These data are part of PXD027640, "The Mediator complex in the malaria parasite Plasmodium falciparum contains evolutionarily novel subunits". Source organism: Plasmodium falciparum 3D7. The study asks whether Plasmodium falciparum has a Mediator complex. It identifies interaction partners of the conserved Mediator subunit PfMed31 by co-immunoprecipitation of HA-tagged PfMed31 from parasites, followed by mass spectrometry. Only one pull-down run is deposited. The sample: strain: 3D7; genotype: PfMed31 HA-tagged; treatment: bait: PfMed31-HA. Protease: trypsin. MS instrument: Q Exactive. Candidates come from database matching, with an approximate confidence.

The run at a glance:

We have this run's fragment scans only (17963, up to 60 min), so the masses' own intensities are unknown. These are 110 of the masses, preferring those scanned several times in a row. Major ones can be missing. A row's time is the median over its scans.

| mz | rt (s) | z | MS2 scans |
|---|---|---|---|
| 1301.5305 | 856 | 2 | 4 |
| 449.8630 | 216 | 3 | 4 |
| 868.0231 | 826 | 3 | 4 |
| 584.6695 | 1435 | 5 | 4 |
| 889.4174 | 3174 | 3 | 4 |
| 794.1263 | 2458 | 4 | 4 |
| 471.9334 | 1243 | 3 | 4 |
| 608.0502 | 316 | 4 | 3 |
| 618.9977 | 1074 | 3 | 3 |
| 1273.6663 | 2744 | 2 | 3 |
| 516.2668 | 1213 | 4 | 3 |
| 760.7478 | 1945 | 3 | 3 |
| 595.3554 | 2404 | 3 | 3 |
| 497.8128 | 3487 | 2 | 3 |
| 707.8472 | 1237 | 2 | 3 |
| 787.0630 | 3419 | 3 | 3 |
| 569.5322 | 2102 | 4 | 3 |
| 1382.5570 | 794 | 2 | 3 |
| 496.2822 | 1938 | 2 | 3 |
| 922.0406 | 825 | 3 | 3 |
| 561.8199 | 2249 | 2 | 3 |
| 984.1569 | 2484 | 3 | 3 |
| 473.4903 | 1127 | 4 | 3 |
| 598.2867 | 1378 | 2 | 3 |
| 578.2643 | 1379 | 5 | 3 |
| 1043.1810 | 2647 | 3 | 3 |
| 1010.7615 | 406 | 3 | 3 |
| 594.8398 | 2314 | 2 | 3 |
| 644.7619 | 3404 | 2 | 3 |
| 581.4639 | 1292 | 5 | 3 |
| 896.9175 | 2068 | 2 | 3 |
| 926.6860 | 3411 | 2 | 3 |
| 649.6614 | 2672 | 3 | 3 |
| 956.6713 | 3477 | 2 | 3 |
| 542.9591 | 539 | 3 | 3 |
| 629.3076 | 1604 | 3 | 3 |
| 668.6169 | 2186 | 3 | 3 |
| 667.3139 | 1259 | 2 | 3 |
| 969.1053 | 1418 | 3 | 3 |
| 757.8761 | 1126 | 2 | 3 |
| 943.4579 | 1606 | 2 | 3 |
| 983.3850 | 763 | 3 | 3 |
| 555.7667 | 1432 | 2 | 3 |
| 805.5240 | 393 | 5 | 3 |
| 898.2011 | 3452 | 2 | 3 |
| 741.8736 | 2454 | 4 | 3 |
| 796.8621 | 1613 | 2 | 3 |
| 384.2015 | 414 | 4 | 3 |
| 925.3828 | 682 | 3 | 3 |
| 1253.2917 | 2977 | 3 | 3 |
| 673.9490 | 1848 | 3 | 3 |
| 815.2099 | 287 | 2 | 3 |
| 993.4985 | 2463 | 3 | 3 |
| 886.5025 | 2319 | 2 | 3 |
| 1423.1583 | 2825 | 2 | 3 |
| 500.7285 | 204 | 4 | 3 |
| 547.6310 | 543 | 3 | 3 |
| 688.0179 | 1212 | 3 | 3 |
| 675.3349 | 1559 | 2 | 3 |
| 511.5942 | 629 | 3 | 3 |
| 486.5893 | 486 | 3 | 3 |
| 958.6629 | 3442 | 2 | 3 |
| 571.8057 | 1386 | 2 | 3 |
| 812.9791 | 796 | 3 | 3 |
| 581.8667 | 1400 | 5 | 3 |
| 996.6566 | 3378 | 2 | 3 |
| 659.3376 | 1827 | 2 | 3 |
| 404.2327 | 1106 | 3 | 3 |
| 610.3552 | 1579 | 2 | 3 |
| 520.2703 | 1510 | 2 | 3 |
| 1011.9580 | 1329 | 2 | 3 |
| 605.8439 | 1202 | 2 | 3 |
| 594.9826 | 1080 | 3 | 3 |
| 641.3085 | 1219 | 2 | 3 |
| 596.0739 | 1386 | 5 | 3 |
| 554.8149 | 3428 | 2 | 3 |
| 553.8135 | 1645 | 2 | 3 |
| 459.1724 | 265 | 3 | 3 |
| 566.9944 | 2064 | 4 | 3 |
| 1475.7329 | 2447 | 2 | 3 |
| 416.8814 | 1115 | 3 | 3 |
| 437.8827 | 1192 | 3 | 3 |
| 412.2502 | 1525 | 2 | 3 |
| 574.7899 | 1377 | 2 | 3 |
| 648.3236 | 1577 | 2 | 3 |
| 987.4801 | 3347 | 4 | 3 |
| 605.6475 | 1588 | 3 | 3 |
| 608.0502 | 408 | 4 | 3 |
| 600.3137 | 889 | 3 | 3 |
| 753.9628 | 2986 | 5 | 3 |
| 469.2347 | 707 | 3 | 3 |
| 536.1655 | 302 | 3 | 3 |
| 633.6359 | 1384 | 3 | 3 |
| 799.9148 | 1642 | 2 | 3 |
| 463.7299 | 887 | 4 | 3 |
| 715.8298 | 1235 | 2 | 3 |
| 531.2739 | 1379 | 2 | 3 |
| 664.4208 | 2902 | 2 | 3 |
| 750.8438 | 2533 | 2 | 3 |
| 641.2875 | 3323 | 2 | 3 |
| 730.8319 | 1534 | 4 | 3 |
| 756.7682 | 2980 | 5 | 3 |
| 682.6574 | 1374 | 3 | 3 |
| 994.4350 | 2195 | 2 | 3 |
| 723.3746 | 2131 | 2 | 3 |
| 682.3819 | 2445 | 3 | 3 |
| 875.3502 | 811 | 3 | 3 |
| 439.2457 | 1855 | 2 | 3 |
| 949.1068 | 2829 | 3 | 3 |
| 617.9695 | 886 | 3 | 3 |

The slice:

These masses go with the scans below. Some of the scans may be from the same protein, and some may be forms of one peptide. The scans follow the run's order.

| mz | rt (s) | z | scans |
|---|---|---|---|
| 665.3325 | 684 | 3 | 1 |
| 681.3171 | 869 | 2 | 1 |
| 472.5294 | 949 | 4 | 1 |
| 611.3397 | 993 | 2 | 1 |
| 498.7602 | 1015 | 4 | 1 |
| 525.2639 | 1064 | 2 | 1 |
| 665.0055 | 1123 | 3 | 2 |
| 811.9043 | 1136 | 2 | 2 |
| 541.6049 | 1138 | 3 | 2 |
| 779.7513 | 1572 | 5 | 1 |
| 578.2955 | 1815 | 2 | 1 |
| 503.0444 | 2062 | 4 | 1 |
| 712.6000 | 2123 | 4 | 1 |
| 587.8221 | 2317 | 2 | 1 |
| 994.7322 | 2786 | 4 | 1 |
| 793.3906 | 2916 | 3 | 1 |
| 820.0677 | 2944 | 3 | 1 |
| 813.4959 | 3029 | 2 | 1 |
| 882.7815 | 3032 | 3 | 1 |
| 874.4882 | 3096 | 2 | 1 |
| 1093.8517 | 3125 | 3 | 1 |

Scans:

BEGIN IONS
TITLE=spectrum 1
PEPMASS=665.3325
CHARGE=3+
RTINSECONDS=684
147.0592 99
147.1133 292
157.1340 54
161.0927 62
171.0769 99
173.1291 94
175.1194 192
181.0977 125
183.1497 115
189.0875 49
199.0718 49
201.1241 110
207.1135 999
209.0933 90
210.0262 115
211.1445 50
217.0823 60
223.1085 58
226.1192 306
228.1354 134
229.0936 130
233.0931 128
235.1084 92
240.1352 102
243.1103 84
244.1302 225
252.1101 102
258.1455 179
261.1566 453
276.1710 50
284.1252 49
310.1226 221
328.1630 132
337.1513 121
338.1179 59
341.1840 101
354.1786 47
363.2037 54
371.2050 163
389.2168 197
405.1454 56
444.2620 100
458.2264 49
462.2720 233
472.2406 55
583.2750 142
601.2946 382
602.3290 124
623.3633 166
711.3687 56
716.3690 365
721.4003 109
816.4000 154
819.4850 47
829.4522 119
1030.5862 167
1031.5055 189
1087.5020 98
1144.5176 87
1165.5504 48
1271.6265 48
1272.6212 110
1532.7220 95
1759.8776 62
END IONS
Ions assigned: 147.1133 (y1); 261.1566 (y2); 389.2168 (y3); 602.3290 (y5); 716.3690 (y6); 829.4522 (y7); 1031.5055 (y9); 1532.7220 (y13); 816.4000 (y14(2+)); 1759.8776 (y15); 235.1084 (b2); 363.2037 (b3); 462.2720 (b4); 1165.5504 (b10); 583.2750 (b10(2+)); 244.1302 (y2-17); 371.2050 (y3-18); 1271.6265 (y11-17); 444.2620 (b4-18); 207.1135 (a2); 189.0875 (int ES-28); 199.0718 (int ES-18); 217.0823 (int ES); 228.1354 (int IN); 229.0936 (int NN); 240.1352 (int KE-18); 243.1103 (int QN); 258.1455 (int KE); 276.1710 (int FK); 328.1630 (int NNV); 472.2406 (int KVED)
Suggested sequence: SFKVEDKESDINNVQNK 99%
Protein: Pre-rRNA-processing protein PNO1, putative (PF3D7_1469300, Q8IKE4)

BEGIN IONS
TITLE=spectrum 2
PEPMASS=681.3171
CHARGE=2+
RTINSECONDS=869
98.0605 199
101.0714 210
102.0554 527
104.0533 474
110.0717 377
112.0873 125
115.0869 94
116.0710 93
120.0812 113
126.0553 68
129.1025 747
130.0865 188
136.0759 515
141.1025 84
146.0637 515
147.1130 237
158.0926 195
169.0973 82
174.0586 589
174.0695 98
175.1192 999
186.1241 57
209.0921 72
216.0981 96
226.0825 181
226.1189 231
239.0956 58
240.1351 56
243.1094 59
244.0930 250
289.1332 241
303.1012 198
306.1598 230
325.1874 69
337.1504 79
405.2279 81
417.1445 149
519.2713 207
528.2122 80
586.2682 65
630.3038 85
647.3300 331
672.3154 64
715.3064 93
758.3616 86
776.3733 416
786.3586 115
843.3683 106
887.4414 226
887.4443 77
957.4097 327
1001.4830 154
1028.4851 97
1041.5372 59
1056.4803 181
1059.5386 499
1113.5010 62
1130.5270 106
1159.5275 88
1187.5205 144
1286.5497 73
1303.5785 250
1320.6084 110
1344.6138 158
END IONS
Ions assigned: 175.1192 (y1); 306.1598 (y2); 776.3733 (y6); 586.2682 (b5); 1056.4803 (b9); 1187.5205 (b10); 158.0926 (y1-17); 289.1332 (y2-17); 758.3616 (y6-18); 226.1189 (b2-17); 1028.4851 (a9); 1159.5275 (a10); 672.3154 (p-18(2+)); 104.0533 (imm. M); 112.0873 (imm. R-17)
Suggested sequence: KNNNDVE[Methyl]NNMR 30%
Protein: Chorein N-terminal domain-containing protein (PF3D7_0522400, C0H4F8), if the peptide is right

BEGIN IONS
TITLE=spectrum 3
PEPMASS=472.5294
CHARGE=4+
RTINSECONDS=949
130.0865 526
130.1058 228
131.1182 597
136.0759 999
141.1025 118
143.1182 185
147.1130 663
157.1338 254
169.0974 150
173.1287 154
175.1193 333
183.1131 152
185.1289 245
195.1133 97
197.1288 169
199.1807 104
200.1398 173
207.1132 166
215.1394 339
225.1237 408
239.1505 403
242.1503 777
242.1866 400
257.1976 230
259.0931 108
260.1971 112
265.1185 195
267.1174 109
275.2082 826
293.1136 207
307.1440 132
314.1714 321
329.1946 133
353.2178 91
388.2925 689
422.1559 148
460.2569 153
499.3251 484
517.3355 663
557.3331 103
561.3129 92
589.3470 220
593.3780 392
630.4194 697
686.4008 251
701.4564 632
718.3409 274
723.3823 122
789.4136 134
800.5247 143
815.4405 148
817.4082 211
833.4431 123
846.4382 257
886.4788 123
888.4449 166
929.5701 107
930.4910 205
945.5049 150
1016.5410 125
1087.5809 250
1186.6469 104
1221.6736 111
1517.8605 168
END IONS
Ions assigned: 147.1130 (y1); 275.2082 (y2); 388.2925 (y3); 517.3355 (y4); 630.4194 (y5); 701.4564 (y6); 800.5247 (y7); 929.5701 (y8); 1221.6736 (y10); 1517.8605 (y13); 242.1503 (b2); 1087.5809 (b9); 1186.6469 (b10); 130.0865 (y1-17); 257.1976 (y2-18); 499.3251 (y4-18); 225.1237 (b2-17); 353.2178 (b3-17); 141.1025 (int PA-28); 157.1338 (int AL-28); 169.0974 (int PA); 185.1289 (int AL); 200.1398 (int AK); 242.1866 (int IK); 259.0931 (int EE); 265.1185 (int YE-28); 293.1136 (int YE); 314.1714 (int ALE); 422.1559 (int YEE); 460.2569 (int PAKY); 718.3409 (int PAKYEE); 136.0759 (imm. Y)
Suggested sequence: LQKPAKYEEVALEIKK 99%
Protein: Glyceraldehyde-3-phosphate dehydrogenase (PF3D7_1462800, Q8IKK7)

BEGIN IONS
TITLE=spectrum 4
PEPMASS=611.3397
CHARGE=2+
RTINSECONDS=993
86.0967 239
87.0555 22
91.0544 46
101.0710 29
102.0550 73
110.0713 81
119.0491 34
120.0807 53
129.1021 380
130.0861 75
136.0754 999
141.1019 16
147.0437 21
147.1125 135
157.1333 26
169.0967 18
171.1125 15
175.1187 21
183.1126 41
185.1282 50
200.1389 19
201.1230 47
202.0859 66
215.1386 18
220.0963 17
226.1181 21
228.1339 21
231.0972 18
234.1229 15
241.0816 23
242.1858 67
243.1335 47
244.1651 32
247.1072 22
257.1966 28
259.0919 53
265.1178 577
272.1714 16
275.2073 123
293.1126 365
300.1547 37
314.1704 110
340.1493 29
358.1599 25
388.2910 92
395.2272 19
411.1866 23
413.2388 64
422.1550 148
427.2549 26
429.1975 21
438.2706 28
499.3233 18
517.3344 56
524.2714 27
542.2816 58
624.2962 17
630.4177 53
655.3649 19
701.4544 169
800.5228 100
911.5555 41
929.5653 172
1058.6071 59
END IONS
Relative to scan 3, this peptide measures about 665.42 Da lighter. Recurring here: scan 3's y1, y2, y3, y4, y5, y6, y7 and y8. Shifted by that mass: scan 3's b9 to 422.1550 (b3 here).
Ions assigned: 147.1125 (y1); 275.2073 (y2); 388.2910 (y3); 517.3344 (y4); 630.4177 (y5); 701.4544 (y6); 800.5228 (y7); 929.5653 (y8); 1058.6071 (y9); 293.1126 (b2); 422.1550 (b3); 129.1021 (y1-18); 130.0861 (y1-17); 257.1966 (y2-18); 499.3233 (y4-18); 911.5555 (y8-18); 265.1178 (a2); 157.1333 (int AL-28); 171.1125 (int VA); 185.1282 (int AL); 215.1386 (int LE-28); 231.0972 (int EE-28); 241.0816 (int EE-18); 242.1858 (int IK); 243.1335 (int LE); 259.0919 (int EE); 300.1547 (int EVA); 314.1704 (int ALE); 340.1493 (int EEV-18); 358.1599 (int EEV); 413.2388 (int EVAL); 427.2549 (int ALEI); 429.1975 (int EEVA); 86.0967 (imm. L/I); 102.0550 (imm. E); 136.0754 (imm. Y)
Suggested sequence: YEEVALEIKK 99%
Protein: Glyceraldehyde-3-phosphate dehydrogenase (PF3D7_1462800, Q8IKK7)

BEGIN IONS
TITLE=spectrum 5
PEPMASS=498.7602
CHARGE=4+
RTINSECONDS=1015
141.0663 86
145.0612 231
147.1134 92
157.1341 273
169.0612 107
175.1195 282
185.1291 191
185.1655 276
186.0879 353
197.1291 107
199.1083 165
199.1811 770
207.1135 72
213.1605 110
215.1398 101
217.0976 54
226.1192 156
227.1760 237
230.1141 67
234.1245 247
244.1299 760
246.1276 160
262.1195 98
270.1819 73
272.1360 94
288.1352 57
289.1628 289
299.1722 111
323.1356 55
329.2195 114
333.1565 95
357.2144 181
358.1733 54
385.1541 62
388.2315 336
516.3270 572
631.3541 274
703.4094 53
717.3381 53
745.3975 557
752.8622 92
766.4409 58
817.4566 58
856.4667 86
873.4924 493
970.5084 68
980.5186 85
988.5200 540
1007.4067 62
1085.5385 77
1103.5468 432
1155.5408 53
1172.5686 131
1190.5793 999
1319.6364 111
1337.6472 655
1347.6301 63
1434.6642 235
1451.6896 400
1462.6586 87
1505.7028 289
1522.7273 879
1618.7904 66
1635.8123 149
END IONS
Ions assigned: 175.1195 (y1); 289.1628 (y2); 388.2315 (y3); 516.3270 (y4); 631.3541 (y5); 745.3975 (y6); 873.4924 (y7); 988.5200 (y8); 1103.5468 (y9); 1190.5793 (y10); 1337.6472 (y11); 1451.6896 (y12); 1522.7273 (y13); 1635.8123 (y14); 145.0612 (b2); 244.1299 (b3); 357.2144 (b4); 272.1360 (y2-17); 856.4667 (y7-17); 970.5084 (y8-18); 1085.5385 (y9-18); 1172.5686 (y10-18); 1319.6364 (y11-18); 1434.6642 (y12-17); 717.3381 (y12-18(2+)); 1505.7028 (y13-17); 752.8622 (y13-18(2+)); 1618.7904 (y14-17); 226.1192 (b3-18); 329.2195 (a4); 157.1341 (int IA-28); 185.1291 (int IA); 185.1655 (int VI-28); 186.0879 (int AN); 199.1811 (int II-28); 213.1605 (int VI); 227.1760 (int II); 234.1245 (int NF-28); 262.1195 (int NF); 270.1819 (int GVI); 299.1722 (int IAN); 333.1565 (int ANF); 358.1733 (int DKN)
Suggested sequence: SGVIIANFSDDKNDKVNR 99%
Protein: Dolichyl-phosphate-mannose--protein mannosyltransferase, putative (PF3D7_1010700, Q8IJT8)

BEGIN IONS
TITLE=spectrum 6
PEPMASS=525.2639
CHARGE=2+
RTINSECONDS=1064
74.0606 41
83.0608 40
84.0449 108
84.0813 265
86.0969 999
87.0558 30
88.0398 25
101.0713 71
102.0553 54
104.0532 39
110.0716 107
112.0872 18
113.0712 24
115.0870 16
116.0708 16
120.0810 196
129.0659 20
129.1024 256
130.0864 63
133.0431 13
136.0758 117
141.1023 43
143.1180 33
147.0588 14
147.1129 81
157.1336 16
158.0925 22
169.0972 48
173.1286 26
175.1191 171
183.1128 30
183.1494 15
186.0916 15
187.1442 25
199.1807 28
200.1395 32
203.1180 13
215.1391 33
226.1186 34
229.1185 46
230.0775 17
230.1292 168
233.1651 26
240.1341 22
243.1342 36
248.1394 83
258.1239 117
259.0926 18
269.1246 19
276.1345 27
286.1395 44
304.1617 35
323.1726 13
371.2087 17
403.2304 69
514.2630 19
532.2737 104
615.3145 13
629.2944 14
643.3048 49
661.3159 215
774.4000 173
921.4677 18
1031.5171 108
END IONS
Ions assigned: 175.1191 (y1); 304.1617 (y2); 403.2304 (y3); 532.2737 (y4); 661.3159 (y5); 774.4000 (y6); 921.4677 (y7); 276.1345 (b2); 158.0925 (y1-17); 514.2630 (y4-18); 643.3048 (y5-18); 258.1239 (b2-18); 371.2087 (b3-18); 629.2944 (b5-18); 101.0713 (a1); 248.1394 (a2); 215.1391 (int IE-28); 229.1185 (int EV); 243.1342 (int IE); 259.0926 (int EE); 84.0449 (imm. E-18); 86.0969 (imm. L/I); 102.0553 (imm. E); 112.0872 (imm. R-17); 120.0810 (imm. F)
Suggested sequence: QFIEEVER 99%
Protein: T-complex protein 1 subunit eta (MAL3P3.6, O77323)

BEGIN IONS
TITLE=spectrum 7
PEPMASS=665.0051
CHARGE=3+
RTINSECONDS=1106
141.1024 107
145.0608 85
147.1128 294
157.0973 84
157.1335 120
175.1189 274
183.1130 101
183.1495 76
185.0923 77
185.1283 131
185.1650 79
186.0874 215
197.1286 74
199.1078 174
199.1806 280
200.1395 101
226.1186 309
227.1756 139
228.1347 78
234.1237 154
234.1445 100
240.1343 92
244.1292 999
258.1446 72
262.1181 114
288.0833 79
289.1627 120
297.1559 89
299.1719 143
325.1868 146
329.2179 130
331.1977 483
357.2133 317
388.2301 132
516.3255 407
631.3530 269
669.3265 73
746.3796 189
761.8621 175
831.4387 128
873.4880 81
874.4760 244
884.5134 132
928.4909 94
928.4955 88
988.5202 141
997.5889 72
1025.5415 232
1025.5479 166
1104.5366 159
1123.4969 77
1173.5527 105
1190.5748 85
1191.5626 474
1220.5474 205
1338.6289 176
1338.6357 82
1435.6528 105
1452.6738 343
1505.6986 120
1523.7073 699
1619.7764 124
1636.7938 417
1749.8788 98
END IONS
Relative to scan 5, the neutral mass is about 0.98 Da heavier. The peaks in common include scan 5's b2, b3, b4, y1, y2, y3, y4 and y5. Moved by the same mass: that scan's y6 to 746.3796, y7 to 874.4760, y9 to 1104.5366, y10 to 1191.5626, y11 to 1338.6289.
Ions assigned: 175.1189 (y1); 289.1627 (y2); 388.2301 (y3); 516.3255 (y4); 631.3530 (y5); 746.3796 (y6); 874.4760 (y7); 1104.5366 (y9); 1191.5626 (y10); 1338.6289 (y11); 1452.6738 (y12); 1523.7073 (y13); 1636.7938 (y14); 1749.8788 (y15); 145.0608 (b2); 244.1292 (b3); 357.2133 (b4); 1173.5527 (y10-18); 1435.6528 (y12-17); 1505.6986 (y13-18); 1619.7764 (y14-17); 226.1186 (b3-18); 329.2179 (a4); 157.0973 (int GV); 157.1335 (int IA-28); 185.1283 (int IA); 186.0874 (int AN); 199.1806 (int II-28); 227.1756 (int II); 234.1237 (int NF-28); 262.1181 (int NF); 299.1719 (int IAN)
Suggested sequence: SGVIIANFSDDKN[Deamidated]DKVNR 95%
Protein: Dolichyl-phosphate-mannose--protein mannosyltransferase, putative (PF3D7_1010700, Q8IJT8)

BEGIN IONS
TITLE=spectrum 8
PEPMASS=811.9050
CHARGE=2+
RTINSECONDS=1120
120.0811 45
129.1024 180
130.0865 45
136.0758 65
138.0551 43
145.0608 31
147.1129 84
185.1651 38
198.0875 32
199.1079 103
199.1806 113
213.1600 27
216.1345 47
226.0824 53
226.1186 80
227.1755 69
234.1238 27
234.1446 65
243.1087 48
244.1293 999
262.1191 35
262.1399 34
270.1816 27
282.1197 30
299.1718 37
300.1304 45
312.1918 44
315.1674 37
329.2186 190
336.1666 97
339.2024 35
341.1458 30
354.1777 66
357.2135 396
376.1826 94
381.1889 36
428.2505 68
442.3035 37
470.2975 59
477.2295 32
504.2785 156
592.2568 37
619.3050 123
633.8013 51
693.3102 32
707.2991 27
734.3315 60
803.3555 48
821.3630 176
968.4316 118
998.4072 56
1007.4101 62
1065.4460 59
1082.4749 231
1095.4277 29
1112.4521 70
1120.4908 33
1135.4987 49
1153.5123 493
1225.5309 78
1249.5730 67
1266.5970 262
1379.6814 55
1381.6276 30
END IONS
Against scan 5, this peptide measures about 369.22 Da lighter. Shared peaks include that scan's b2, b3 and b4. Moved by the same mass: that scan's y4 to 147.1129 (y1 here), y5 to 262.1399 (y2 here), y6 to 376.1826 (y3 here), y7 to 504.2785 (y4 here), y8 to 619.3050 (y5 here).
Ions assigned: 147.1129 (y1); 262.1399 (y2); 376.1826 (y3); 504.2785 (y4); 619.3050 (y5); 734.3315 (y6); 821.3630 (y7); 968.4316 (y8); 1082.4749 (y9); 1153.5123 (y10); 1266.5970 (y11); 633.8013 (y11(2+)); 1379.6814 (y12); 145.0608 (b2); 244.1293 (b3); 357.2135 (b4); 470.2975 (b5); 129.1024 (y1-18); 130.0865 (y1-17); 803.3555 (y7-18); 1065.4460 (y9-17); 1135.4987 (y10-18); 1249.5730 (y11-17); 226.1186 (b3-18); 339.2024 (b4-18); 216.1345 (a3); 329.2186 (a4); 442.3035 (a5); 185.1651 (int VI-28); 199.1806 (int II-28); 213.1600 (int VI); 227.1755 (int II); 234.1238 (int NF-28); 262.1191 (int NF); 270.1816 (int GVI); 299.1718 (int IAN); 120.0811 (imm. F)
Suggested sequence: SGVIIANFSDDKNDK 99%
Protein: Dolichyl-phosphate-mannose--protein mannosyltransferase, putative (PF3D7_1010700, Q8IJT8)

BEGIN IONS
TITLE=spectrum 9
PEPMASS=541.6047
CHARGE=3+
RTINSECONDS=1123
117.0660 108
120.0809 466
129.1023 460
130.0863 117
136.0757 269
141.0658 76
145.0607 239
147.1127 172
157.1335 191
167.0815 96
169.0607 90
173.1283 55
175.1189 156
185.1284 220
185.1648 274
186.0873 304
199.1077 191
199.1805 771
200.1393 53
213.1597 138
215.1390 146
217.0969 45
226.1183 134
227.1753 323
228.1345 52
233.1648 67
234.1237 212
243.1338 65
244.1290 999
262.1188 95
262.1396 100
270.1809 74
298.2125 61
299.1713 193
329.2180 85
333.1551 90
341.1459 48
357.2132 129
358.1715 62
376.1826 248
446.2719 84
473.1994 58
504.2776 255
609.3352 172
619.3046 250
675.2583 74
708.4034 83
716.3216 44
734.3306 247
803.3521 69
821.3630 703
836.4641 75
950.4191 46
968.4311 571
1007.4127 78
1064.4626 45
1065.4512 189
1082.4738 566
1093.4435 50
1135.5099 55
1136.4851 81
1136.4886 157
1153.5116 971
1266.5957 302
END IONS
Same neutral mass as scan 8, at another charge and at about the same time. Recurring here: that scan's y4, y5, y6, y7, y8, y9, y10 and y11.
Ions assigned: 147.1127 (y1); 262.1396 (y2); 376.1826 (y3); 504.2776 (y4); 619.3046 (y5); 734.3306 (y6); 821.3630 (y7); 968.4311 (y8); 1082.4738 (y9); 1153.5116 (y10); 1266.5957 (y11); 145.0607 (b2); 244.1290 (b3); 357.2132 (b4); 129.1023 (y1-18); 130.0863 (y1-17); 358.1715 (y3-18); 716.3216 (y6-18); 803.3521 (y7-18); 950.4191 (y8-18); 1064.4626 (y9-18); 1065.4512 (y9-17); 1135.5099 (y10-18); 1136.4851 (y10-17); 226.1183 (b3-18); 117.0660 (a2); 329.2180 (a4); 157.1335 (int IA-28); 185.1284 (int IA); 185.1648 (int VI-28); 186.0873 (int AN); 199.1805 (int II-28); 213.1597 (int VI); 227.1753 (int II); 234.1237 (int NF-28); 262.1188 (int NF); 270.1809 (int GVI); 298.2125 (int IIA); 299.1713 (int IAN); 333.1551 (int ANF); 473.1994 (int DDKN); 120.0809 (imm. F)
Suggested sequence: SGVIIANFSDDKNDK 99%
Protein: Dolichyl-phosphate-mannose--protein mannosyltransferase, putative (PF3D7_1010700, Q8IJT8)

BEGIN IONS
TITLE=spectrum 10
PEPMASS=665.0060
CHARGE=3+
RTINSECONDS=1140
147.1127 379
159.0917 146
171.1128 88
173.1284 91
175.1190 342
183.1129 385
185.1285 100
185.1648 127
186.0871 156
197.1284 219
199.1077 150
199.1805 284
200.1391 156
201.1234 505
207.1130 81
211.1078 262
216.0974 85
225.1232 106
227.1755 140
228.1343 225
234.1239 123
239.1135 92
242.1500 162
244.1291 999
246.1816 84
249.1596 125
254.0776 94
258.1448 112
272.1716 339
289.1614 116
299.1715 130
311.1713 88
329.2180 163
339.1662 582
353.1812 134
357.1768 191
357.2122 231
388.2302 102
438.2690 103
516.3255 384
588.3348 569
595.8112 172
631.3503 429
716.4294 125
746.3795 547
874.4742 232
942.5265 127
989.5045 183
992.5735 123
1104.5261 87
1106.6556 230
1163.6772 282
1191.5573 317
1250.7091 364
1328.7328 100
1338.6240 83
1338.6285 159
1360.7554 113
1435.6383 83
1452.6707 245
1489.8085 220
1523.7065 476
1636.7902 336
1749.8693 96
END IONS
Same precursor as scan 7. Recurring here: scan 7's y7, y9, y10, y11, y12, y13, y14 and y15.
Ions assigned: 175.1190 (y1); 289.1614 (y2); 388.2302 (y3); 516.3255 (y4); 631.3503 (y5); 746.3795 (y6); 874.4742 (y7); 989.5045 (y8); 1104.5261 (y9); 1191.5573 (y10); 1338.6285 (y11); 1452.6707 (y12); 1523.7065 (y13); 1636.7902 (y14); 1749.8693 (y15); 244.1291 (b3); 357.2122 (b4); 1435.6383 (y12-17); 329.2180 (a4); 299.1715 (int IAN)
Suggested sequence: SGVIIANFSDDKN[Deamidated]DKVNR 99%
Protein: Dolichyl-phosphate-mannose--protein mannosyltransferase, putative (PF3D7_1010700, Q8IJT8)

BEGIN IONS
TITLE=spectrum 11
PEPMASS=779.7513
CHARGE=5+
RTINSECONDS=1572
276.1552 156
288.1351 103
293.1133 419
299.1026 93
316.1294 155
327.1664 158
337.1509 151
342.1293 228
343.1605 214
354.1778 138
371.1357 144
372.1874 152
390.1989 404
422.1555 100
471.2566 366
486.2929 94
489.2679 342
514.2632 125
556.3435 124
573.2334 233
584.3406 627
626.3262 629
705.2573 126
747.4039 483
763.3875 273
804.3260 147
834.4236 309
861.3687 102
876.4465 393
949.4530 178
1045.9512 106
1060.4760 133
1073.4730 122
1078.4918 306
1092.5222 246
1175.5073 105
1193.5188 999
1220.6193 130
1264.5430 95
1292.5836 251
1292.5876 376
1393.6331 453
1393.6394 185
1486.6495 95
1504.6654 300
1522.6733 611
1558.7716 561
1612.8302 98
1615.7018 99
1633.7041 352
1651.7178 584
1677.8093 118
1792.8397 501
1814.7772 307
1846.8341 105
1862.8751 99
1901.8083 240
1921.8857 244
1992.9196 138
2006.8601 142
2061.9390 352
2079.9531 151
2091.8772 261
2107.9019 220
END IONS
Ions assigned: 276.1552 (y2); 390.1989 (y3); 489.2679 (y4); 626.3262 (y5); 763.3875 (y6); 834.4236 (y7); 949.4530 (y8); 1078.4918 (y9); 1193.5188 (y10); 1292.5876 (y11); 1393.6331 (y12); 1522.6733 (y13); 1651.7178 (y14); 1814.7772 (y15); 1901.8083 (y16); 372.1874 (b3); 471.2566 (b4); 584.3406 (b5); 747.4039 (b6); 876.4465 (b7); 1092.5222 (b9); 1220.6193 (b10); 1677.8093 (b14); 1792.8397 (b15); 1921.8857 (b16); 1992.9196 (b17); 2079.9531 (b18); 1060.4760 (y9-18); 1175.5073 (y10-18); 1504.6654 (y13-18); 1633.7041 (y14-18); 354.1778 (b3-18); 2061.9390 (b18-18); 1292.5836 (b22-18(2+)); 556.3435 (a5); 293.1133 (int YE); 327.1664 (int PQT); 343.1605 (int QDV); 422.1555 (int YEE); 573.2334 (int PQTMD)
Suggested sequence: KQDVLYETDKPQTMDEASYEETVDEDAHHVNEK selected as M+1 99%
Protein: High molecular weight rhoptry protein 3 (RhopH3, Q8I395)

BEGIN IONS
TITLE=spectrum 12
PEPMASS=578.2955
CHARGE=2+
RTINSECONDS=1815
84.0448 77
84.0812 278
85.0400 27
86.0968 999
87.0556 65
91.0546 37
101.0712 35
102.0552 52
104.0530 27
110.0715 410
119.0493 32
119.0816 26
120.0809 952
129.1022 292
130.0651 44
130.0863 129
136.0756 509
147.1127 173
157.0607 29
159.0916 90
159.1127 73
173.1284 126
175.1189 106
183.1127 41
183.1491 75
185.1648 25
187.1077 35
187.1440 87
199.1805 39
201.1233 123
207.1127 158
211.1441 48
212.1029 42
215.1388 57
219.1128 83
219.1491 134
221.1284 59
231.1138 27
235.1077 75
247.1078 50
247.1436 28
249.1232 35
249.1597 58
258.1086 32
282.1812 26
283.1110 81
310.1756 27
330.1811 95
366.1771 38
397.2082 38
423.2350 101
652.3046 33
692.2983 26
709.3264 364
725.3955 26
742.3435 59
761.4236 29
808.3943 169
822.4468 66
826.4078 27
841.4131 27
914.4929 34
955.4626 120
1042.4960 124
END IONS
Ions assigned: 175.1189 (y1); 423.2350 (y3); 652.3046 (y5); 709.3264 (y6); 808.3943 (y7); 955.4626 (y8); 1042.4960 (y9); 201.1233 (b2); 692.2983 (y6-17); 183.1127 (b2-18); 330.1811 (b3-18); 173.1284 (a2); 207.1127 (int SF-28); 219.1491 (int FV-28); 221.1284 (int FT-28); 231.1138 (int FT-18); 235.1077 (int SF); 247.1436 (int FV); 249.1232 (int FT); 86.0968 (imm. L/I); 87.0556 (imm. N); 120.0809 (imm. F)
Suggested sequence: ISFVGNDFTR 99%
Protein: Ribosome biogenesis protein NSA2 homolog (PF3D7_0707900, Q8IC10)

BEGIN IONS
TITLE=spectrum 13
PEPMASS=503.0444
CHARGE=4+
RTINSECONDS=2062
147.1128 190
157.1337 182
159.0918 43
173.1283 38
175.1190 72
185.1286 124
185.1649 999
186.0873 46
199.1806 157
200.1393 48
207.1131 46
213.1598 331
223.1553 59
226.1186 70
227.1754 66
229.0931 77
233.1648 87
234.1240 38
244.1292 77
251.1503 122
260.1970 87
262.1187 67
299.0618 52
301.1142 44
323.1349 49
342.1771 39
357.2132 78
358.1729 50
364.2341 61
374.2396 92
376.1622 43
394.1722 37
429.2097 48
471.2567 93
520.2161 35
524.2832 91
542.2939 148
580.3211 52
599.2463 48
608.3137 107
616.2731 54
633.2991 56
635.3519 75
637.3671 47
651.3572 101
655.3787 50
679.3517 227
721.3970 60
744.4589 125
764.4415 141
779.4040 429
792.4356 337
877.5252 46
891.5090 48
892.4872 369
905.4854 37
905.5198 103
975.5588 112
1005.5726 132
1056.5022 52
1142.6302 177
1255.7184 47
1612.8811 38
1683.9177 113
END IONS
Ions assigned: 147.1128 (y1); 260.1970 (y2); 374.2396 (y3); 635.3519 (y5); 779.4040 (y7); 892.4872 (y8); 1005.5726 (y9); 1142.6302 (y10); 1255.7184 (y11); 1612.8811 (y14); 1683.9177 (y15); 213.1598 (b2); 357.2132 (y3-17); 471.2567 (y4-17); 185.1649 (a2); 157.1337 (int IA-28); 185.1286 (int IA); 186.0873 (int AN); 199.1806 (int IL-28); 223.1553 (int IH-28); 227.1754 (int IL); 229.0931 (int NN); 234.1240 (int FN-28); 244.1292 (int DK); 251.1503 (int IH); 262.1187 (int FN); 301.1142 (int AND); 342.1771 (int NNI); 358.1729 (int NDK); 364.2341 (int IHI); 376.1622 (int FNN); 429.2097 (int ANDK)
Suggested sequence: IVIANDKIHILGSFNNIK 99%
Protein: Pre-rRNA-processing protein PNO1, putative (PF3D7_1469300, Q8IKE4)

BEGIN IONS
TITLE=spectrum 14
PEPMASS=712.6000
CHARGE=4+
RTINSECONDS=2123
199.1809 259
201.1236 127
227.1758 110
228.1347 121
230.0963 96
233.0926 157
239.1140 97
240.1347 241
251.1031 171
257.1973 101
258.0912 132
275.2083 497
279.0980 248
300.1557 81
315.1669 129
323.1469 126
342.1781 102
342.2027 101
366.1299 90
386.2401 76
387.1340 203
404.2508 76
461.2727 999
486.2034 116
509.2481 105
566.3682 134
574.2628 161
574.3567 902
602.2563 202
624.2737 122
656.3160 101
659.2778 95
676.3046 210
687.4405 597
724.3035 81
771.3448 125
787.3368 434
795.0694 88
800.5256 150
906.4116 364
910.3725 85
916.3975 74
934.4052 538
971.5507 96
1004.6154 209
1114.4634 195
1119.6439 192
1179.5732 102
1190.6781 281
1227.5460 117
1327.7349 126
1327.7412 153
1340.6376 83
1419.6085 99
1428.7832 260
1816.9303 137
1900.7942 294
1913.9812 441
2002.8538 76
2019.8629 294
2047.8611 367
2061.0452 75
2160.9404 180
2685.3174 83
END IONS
Ions assigned: 275.2083 (y2); 404.2508 (y3); 461.2727 (y4); 574.3567 (y5); 687.4405 (y6); 800.5256 (y7); 1004.6154 (y9); 1119.6439 (y10); 1190.6781 (y11); 1327.7349 (y12); 1428.7832 (y13); 1816.9303 (y16); 1913.9812 (y17); 2061.0452 (y18); 795.0694 (y21(3+)); 279.0980 (b2); 366.1299 (b3); 602.2563 (b5); 659.2778 (b6); 787.3368 (b7); 934.4052 (b8); 1419.6085 (b12); 1900.7942 (b17); 2047.8611 (b18); 2160.9404 (b19); 257.1973 (y2-18); 386.2401 (y3-18); 916.3975 (b8-18); 251.1031 (a2); 574.2628 (a5); 906.4116 (a8); 2019.8629 (a18); 199.1809 (int LL-28); 201.1236 (int VT); 227.1758 (int LL); 230.0963 (int PC[Carbamidomethyl]-28); 239.1140 (int TH); 258.0912 (int PC[Carbamidomethyl]); 300.1557 (int IGE); 315.1669 (int GEK); 323.1469 (int HGQ); 387.1340 (int PC[Carbamidomethyl]E); 486.2034 (int PC[Carbamidomethyl]EV)
Suggested sequence: YDSVHGQFPC[Carbamidomethyl]EVTHADGFLLIGEKK 99%
Protein: Glyceraldehyde-3-phosphate dehydrogenase (PF3D7_1462800, Q8IKK7)

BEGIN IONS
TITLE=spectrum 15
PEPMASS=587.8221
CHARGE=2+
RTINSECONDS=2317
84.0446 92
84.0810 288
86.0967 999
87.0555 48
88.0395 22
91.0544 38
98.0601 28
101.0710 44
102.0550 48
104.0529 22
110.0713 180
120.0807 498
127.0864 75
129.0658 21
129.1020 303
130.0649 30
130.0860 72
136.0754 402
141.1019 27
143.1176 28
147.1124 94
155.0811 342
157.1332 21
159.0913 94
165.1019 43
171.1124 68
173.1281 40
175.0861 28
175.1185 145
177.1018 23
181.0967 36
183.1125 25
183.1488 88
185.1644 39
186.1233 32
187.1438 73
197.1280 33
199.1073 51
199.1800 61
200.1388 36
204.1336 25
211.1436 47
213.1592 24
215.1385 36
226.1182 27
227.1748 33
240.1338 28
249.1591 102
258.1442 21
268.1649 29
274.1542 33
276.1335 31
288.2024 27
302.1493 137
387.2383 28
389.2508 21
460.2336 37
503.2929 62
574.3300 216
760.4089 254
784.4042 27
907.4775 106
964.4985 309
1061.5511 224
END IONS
Ions assigned: 175.1185 (y1); 288.2024 (y2); 389.2508 (y3); 503.2929 (y4); 574.3300 (y5); 760.4089 (y6); 907.4775 (y7); 964.4985 (y8); 1061.5511 (y9); 211.1436 (b2); 268.1649 (b3); 183.1488 (a2); 127.0864 (int PG-28); 155.0811 (int PG); 187.1438 (int TL-28); 197.1280 (int TL-18); 215.1385 (int TL); 302.1493 (int PGF); 86.0967 (imm. L/I); 87.0555 (imm. N); 120.0807 (imm. F); 159.0913 (imm. W)
Suggested sequence: IPGFWANTLR 99%
Protein: Nucleosome assembly protein (PF3D7_0919000, Q8I2W3)

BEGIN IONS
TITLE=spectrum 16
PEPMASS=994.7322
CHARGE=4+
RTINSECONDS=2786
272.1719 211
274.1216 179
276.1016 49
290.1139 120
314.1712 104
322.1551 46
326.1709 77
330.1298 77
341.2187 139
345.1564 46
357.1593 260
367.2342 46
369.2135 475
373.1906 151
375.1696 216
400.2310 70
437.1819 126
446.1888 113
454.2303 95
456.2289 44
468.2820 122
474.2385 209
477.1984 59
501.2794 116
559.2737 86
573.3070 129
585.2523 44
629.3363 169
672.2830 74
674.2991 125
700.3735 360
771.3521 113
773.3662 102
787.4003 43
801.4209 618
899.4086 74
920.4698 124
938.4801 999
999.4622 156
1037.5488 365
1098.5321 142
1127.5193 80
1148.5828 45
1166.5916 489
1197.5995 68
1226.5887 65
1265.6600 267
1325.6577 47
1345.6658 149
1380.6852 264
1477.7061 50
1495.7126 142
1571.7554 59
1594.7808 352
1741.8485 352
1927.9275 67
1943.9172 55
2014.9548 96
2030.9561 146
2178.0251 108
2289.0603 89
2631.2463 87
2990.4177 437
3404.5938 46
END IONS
Ions assigned: no assignments
Suggested sequence: no reliable match

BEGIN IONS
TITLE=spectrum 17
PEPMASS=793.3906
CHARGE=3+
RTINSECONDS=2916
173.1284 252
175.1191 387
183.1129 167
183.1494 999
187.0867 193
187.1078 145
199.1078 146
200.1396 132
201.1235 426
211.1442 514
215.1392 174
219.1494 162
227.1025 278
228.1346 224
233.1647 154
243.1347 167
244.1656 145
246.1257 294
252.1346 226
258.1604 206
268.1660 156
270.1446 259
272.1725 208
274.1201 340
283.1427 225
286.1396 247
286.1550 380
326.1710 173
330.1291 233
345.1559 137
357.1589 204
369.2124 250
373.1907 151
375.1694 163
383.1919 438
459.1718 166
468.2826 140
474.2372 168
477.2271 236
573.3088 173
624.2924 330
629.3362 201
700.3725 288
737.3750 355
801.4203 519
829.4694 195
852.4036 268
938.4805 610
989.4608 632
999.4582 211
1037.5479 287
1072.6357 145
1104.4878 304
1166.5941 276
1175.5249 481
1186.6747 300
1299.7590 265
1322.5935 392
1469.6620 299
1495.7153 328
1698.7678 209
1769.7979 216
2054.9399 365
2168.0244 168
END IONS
Ions assigned: 175.1191 (y1); 477.2271 (y4); 624.2924 (y5); 737.3750 (y6); 852.4036 (y7); 989.4608 (y8); 1104.4878 (y9); 1175.5249 (y10); 1322.5935 (y11); 1469.6620 (y12); 1698.7678 (y14); 1769.7979 (y15); 999.4582 (y17(2+)); 2054.9399 (y18); 2168.0244 (y19); 211.1442 (b2); 183.1494 (a2); 268.1660 (int PIG); 286.1396 (int IGD); 383.1919 (int PIGD)
Suggested sequence: LPIGDIATQFFADHDIFC[Propionamide]AGR 70%
Protein: T-complex protein 1 subunit eta (MAL3P3.6, O77323), if the peptide is right

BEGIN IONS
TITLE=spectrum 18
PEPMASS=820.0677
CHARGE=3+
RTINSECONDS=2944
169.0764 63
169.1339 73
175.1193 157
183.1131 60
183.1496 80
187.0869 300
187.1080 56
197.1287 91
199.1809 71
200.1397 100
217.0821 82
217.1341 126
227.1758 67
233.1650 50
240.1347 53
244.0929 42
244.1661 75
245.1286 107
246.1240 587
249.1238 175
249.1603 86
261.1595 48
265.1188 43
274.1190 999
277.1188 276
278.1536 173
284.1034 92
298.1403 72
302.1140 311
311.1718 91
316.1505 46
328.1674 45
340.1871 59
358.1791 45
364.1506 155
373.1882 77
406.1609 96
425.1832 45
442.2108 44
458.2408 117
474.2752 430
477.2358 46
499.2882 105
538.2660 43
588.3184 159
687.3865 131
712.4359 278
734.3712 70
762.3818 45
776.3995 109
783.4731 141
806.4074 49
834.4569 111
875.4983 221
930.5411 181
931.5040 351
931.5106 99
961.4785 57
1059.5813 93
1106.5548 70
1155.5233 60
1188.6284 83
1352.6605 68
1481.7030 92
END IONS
Ions assigned: 278.1536 (y2); 474.2752 (y4); 588.3184 (y5); 687.3865 (y6); 834.4569 (y7); 931.5040 (y8); 1352.6605 (y11); 1481.7030 (y12); 274.1190 (b2); 373.1882 (b3); 1106.5548 (b9); 442.2108 (b4-18); 246.1240 (a2); 298.1403 (int VSE-18); 311.1718 (int VNP); 316.1505 (int VSE); 328.1674 (int PVM); 364.1506 (int SEF); 458.2408 (int PFVN); 477.2358 (int SEFL)
Suggested sequence: SWVSEFLKEYEEPFVNPVMK 99%
Protein: High molecular weight rhoptry protein 3 (RhopH3, Q8I395)

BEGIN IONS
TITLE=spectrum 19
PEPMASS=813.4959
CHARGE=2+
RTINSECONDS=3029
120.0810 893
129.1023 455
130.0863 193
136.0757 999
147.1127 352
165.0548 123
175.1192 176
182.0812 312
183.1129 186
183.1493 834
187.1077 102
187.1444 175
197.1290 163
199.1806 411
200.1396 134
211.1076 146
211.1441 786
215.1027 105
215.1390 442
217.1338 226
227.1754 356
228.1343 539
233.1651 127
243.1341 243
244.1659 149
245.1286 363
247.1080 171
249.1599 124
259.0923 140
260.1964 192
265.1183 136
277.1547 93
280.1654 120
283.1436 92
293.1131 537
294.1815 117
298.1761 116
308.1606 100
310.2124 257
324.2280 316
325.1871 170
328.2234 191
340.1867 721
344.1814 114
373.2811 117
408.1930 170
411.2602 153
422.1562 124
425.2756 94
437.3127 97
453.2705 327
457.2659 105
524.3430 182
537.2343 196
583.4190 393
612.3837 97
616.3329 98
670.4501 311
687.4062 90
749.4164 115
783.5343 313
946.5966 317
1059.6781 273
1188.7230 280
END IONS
Ions assigned: 147.1127 (y1); 260.1964 (y2); 373.2811 (y3); 583.4190 (y5); 670.4501 (y6); 783.5343 (y7); 946.5966 (y8); 1059.6781 (y9); 1188.7230 (y10); 228.1343 (b2); 325.1871 (b3); 129.1023 (y1-18); 130.0863 (y1-17); 211.1076 (b2-17); 308.1606 (b3-17); 200.1396 (a2); 280.1654 (int LSP-18); 298.1761 (int LSP); 324.2280 (int PLL); 340.1867 (int PLE); 411.2602 (int LSPL); 437.3127 (int PLLI); 453.2705 (int PLEL); 616.3329 (int PLELY); 136.0757 (imm. Y)
Suggested sequence: LNPLELYLSPLLIK 99%
Protein: VPS13 domain-containing protein, putative (PF3D7_1346400, C0H5H6)

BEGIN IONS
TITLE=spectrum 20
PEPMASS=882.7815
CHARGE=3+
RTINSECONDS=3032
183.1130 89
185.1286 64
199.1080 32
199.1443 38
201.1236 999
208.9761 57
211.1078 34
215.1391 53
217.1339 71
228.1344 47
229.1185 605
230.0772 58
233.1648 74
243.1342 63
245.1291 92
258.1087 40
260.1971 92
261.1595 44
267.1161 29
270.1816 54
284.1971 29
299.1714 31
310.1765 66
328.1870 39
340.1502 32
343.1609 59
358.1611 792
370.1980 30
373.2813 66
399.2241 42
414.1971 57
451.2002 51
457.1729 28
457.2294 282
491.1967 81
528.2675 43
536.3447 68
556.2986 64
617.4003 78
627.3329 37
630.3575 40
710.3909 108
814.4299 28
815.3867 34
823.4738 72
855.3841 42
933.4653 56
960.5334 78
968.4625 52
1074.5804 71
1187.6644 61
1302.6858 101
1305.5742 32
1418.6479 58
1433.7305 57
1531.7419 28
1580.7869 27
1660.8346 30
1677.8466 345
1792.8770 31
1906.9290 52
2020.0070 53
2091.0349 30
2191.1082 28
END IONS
Ions assigned: 260.1971 (y2); 373.2813 (y3); 536.3447 (y4); 710.3909 (y5); 823.4738 (y6); 960.5334 (y7); 1074.5804 (y8); 1187.6644 (y9); 1302.6858 (y10); 1433.7305 (y11); 1580.7869 (y12); 1677.8466 (y13); 1792.8770 (y14); 1906.9290 (y15); 2020.0070 (y16); 2091.0349 (y17); 229.1185 (b2); 358.1611 (b3); 457.2294 (b4); 556.2986 (b5); 627.3329 (b6); 1660.8346 (y13-17); 211.1078 (b2-18); 340.1502 (b3-18); 201.1236 (a2); 185.1286 (int AI); 199.1443 (int VV); 215.1391 (int IE-28); 217.1339 (int PF-28); 228.1344 (int IN); 230.0772 (int ND); 243.1342 (int IE); 245.1291 (int PF); 270.1816 (int VVA); 284.1971 (int VAI); 299.1714 (int AIN); 310.1765 (int EVV-18); 328.1870 (int EVV); 343.1609 (int IND); 399.2241 (int EVVA); 414.1971 (int AIND); 451.2002 (int LC[Propionamide]Y); 491.1967 (int DPFM)
Suggested sequence: DIEVVAINDPFMDLNHLC[Propionamide]YLLK 90%
Protein: Glyceraldehyde-3-phosphate dehydrogenase (PF3D7_1462800, Q8IKK7)

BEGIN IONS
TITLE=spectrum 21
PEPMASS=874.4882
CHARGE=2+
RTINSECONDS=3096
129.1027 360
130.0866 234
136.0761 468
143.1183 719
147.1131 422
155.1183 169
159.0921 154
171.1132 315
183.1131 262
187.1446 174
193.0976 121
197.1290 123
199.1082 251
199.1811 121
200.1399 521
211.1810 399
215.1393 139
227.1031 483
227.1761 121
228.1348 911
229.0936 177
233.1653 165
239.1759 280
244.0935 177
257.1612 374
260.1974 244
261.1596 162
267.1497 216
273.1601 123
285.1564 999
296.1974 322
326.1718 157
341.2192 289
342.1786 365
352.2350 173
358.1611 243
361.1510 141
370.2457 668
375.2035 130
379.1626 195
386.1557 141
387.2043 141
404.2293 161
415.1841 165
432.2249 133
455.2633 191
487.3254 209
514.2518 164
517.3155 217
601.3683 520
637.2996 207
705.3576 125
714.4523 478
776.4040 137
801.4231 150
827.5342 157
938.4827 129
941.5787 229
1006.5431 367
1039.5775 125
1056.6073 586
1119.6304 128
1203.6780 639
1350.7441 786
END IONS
Ions assigned: 147.1131 (y1); 260.1974 (y2); 487.3254 (y4); 601.3683 (y5); 714.4523 (y6); 827.5342 (y7); 941.5787 (y8); 1056.6073 (y9); 1203.6780 (y10); 1350.7441 (y11); 171.1132 (b2); 228.1348 (b3); 285.1564 (b4); 129.1027 (y1-18); 130.0866 (y1-17); 1039.5775 (y9-17); 143.1183 (a2); 200.1399 (a3); 257.1612 (a4); 199.1811 (int LL-28); 227.1761 (int LL); 229.0936 (int NN); 233.1653 (int IF-28); 261.1596 (int IF); 341.2192 (int NLL); 342.1786 (int LNN); 375.2035 (int GGIF); 455.2633 (int NLLN)
Suggested sequence: GIGGIFFDNLLNNIIK 99%
Protein: coproporphyrinogen oxidase (PF3D7_1142400, Q8IHU1)

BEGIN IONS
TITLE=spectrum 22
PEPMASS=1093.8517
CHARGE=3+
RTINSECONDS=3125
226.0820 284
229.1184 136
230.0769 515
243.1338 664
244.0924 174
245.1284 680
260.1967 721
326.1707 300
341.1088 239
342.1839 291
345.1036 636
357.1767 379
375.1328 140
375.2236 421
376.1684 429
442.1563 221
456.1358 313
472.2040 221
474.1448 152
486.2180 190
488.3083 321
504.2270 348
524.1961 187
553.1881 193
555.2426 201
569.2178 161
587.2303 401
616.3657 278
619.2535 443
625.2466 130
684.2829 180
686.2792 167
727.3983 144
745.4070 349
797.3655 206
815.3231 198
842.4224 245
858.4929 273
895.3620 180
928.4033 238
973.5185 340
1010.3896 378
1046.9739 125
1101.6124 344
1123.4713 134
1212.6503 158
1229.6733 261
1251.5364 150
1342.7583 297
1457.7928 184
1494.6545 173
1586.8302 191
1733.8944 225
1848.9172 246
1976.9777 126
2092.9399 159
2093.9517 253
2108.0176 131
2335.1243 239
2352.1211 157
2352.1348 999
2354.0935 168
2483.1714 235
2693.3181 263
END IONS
Ions assigned: 260.1967 (y2); 375.2236 (y3); 488.3083 (y4); 616.3657 (y5); 745.4070 (y6); 858.4929 (y7); 973.5185 (y8); 1101.6124 (y9); 1229.6733 (y10); 1342.7583 (y11); 1457.7928 (y12); 1586.8302 (y13); 1733.8944 (y14); 1848.9172 (y15); 1976.9777 (y16); 2108.0176 (y17); 2352.1348 (y19); 2483.1714 (y20); 2693.3181 (y22); 243.1338 (b2); 357.1767 (b3); 472.2040 (b4); 587.2303 (b5); 684.2829 (b6); 797.3655 (b7); 928.4033 (b8); 727.3983 (y6-18); 1212.6503 (y10-17); 2335.1243 (y19-17); 569.2178 (b5-18); 226.0820 (int EN-18); 229.1184 (int DI); 230.0769 (int ND); 244.0924 (int EN); 245.1284 (int PF); 326.1707 (int DPL); 342.1839 (int PLM); 345.1036 (int NDD); 375.1328 (int MQD); 376.1684 (int MPF); 442.1563 (int NDDP); 474.1448 (int ENDD); 486.2180 (int EDIQ); 504.2270 (int PFMQ); 619.2535 (int PFMQD)
Suggested sequence: IENDDPLMPFMQDFEDIQKDIEQLDIK 99%
Protein: Nucleosome assembly protein (PF3D7_0919000, Q8I2W3)

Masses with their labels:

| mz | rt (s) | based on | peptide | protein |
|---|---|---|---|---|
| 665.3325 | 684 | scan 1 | SFKVEDKESDINNVQNK | Pre-rRNA-processing protein PNO1, putative (Q8IKE4) |
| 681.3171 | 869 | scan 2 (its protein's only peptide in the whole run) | KNNNDVE[Methyl]NNMR (only a guess) | Chorein N-terminal domain-containing protein (C0H4F8), if the peptide is right (rests on one peptide) |
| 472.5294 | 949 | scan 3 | LQKPAKYEEVALEIKK | Glyceraldehyde-3-phosphate dehydrogenase (Q8IKK7) |
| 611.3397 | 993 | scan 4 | YEEVALEIKK | Glyceraldehyde-3-phosphate dehydrogenase (Q8IKK7) |
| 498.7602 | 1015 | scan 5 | SGVIIANFSDDKNDKVNR | Dolichyl-phosphate-mannose--protein mannosyltransferase, putative (Q8IJT8) |
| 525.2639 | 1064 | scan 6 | QFIEEVER | MAL3P3.6 |
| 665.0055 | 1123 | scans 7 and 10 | SGVIIANFSDDKN[Deamidated]DKVNR | Dolichyl-phosphate-mannose--protein mannosyltransferase, putative (Q8IJT8) |
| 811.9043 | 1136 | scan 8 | SGVIIANFSDDKNDK | Dolichyl-phosphate-mannose--protein mannosyltransferase, putative (Q8IJT8) |
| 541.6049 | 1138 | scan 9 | SGVIIANFSDDKNDK | Dolichyl-phosphate-mannose--protein mannosyltransferase, putative (Q8IJT8) |
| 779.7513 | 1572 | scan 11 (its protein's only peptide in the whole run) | KQDVLYETDKPQTMDEASYEETVDEDAHHVNEK selected as M+1 | RhopH3 (rests on one peptide) |
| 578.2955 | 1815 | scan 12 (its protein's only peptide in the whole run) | ISFVGNDFTR | Ribosome biogenesis protein NSA2 homolog (Q8IC10) (rests on one peptide) |
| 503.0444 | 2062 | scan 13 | IVIANDKIHILGSFNNIK | Pre-rRNA-processing protein PNO1, putative (Q8IKE4) |
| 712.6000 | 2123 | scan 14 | YDSVHGQFPC[Carbamidomethyl]EVTHADGFLLIGEKK | Glyceraldehyde-3-phosphate dehydrogenase (Q8IKK7) |
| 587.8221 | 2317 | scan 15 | IPGFWANTLR | Nucleosome assembly protein (Q8I2W3) |
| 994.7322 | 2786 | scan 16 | no label | - |
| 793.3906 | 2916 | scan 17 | LPIGDIATQFFADHDIFC[Propionamide]AGR (uncertain) | MAL3P3.6, if the peptide is right |
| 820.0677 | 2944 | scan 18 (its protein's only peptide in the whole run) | SWVSEFLKEYEEPFVNPVMK | RhopH3 (rests on one peptide) |
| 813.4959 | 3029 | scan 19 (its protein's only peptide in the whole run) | LNPLELYLSPLLIK | VPS13 domain-containing protein, putative (C0H5H6) (rests on one peptide) |
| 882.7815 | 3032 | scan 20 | DIEVVAINDPFMDLNHLC[Propionamide]YLLK | Glyceraldehyde-3-phosphate dehydrogenase (Q8IKK7) |
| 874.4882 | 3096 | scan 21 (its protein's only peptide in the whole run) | GIGGIFFDNLLNNIIK | coproporphyrinogen oxidase (Q8IHU1) (rests on one peptide) |
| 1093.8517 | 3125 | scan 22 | IENDDPLMPFMQDFEDIQKDIEQLDIK | Nucleosome assembly protein (Q8I2W3) |

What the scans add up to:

- Scans 1 and 13: 2 peptides of Pre-rRNA-processing protein PNO1, putative (PF3D7_1469300, Q8IKE4). These scans cover residues 25-41 and 212-229 of its 262 residues.
- Scans 3, 4, 14 and 20: 4 peptides of Glyceraldehyde-3-phosphate dehydrogenase (PF3D7_1462800, Q8IKK7). These scans cover residues 27-73 and 252-267 of its 337 residues.
- Scans 5, 7, 8, 9 and 10: 2 peptides of Dolichyl-phosphate-mannose--protein mannosyltransferase, putative (PF3D7_1010700, Q8IJT8). These scans cover residues 203-220 of its 223 residues.
- Scans 11 and 18: 2 peptides of High molecular weight rhoptry protein 3 (RhopH3, Q8I395). These scans cover residues 103-122 and 719-751 of its 897 residues.
- Scans 15 and 22: 2 peptides of Nucleosome assembly protein (PF3D7_0919000, Q8I2W3). These scans cover residues 20-46 and 76-85 of its 269 residues.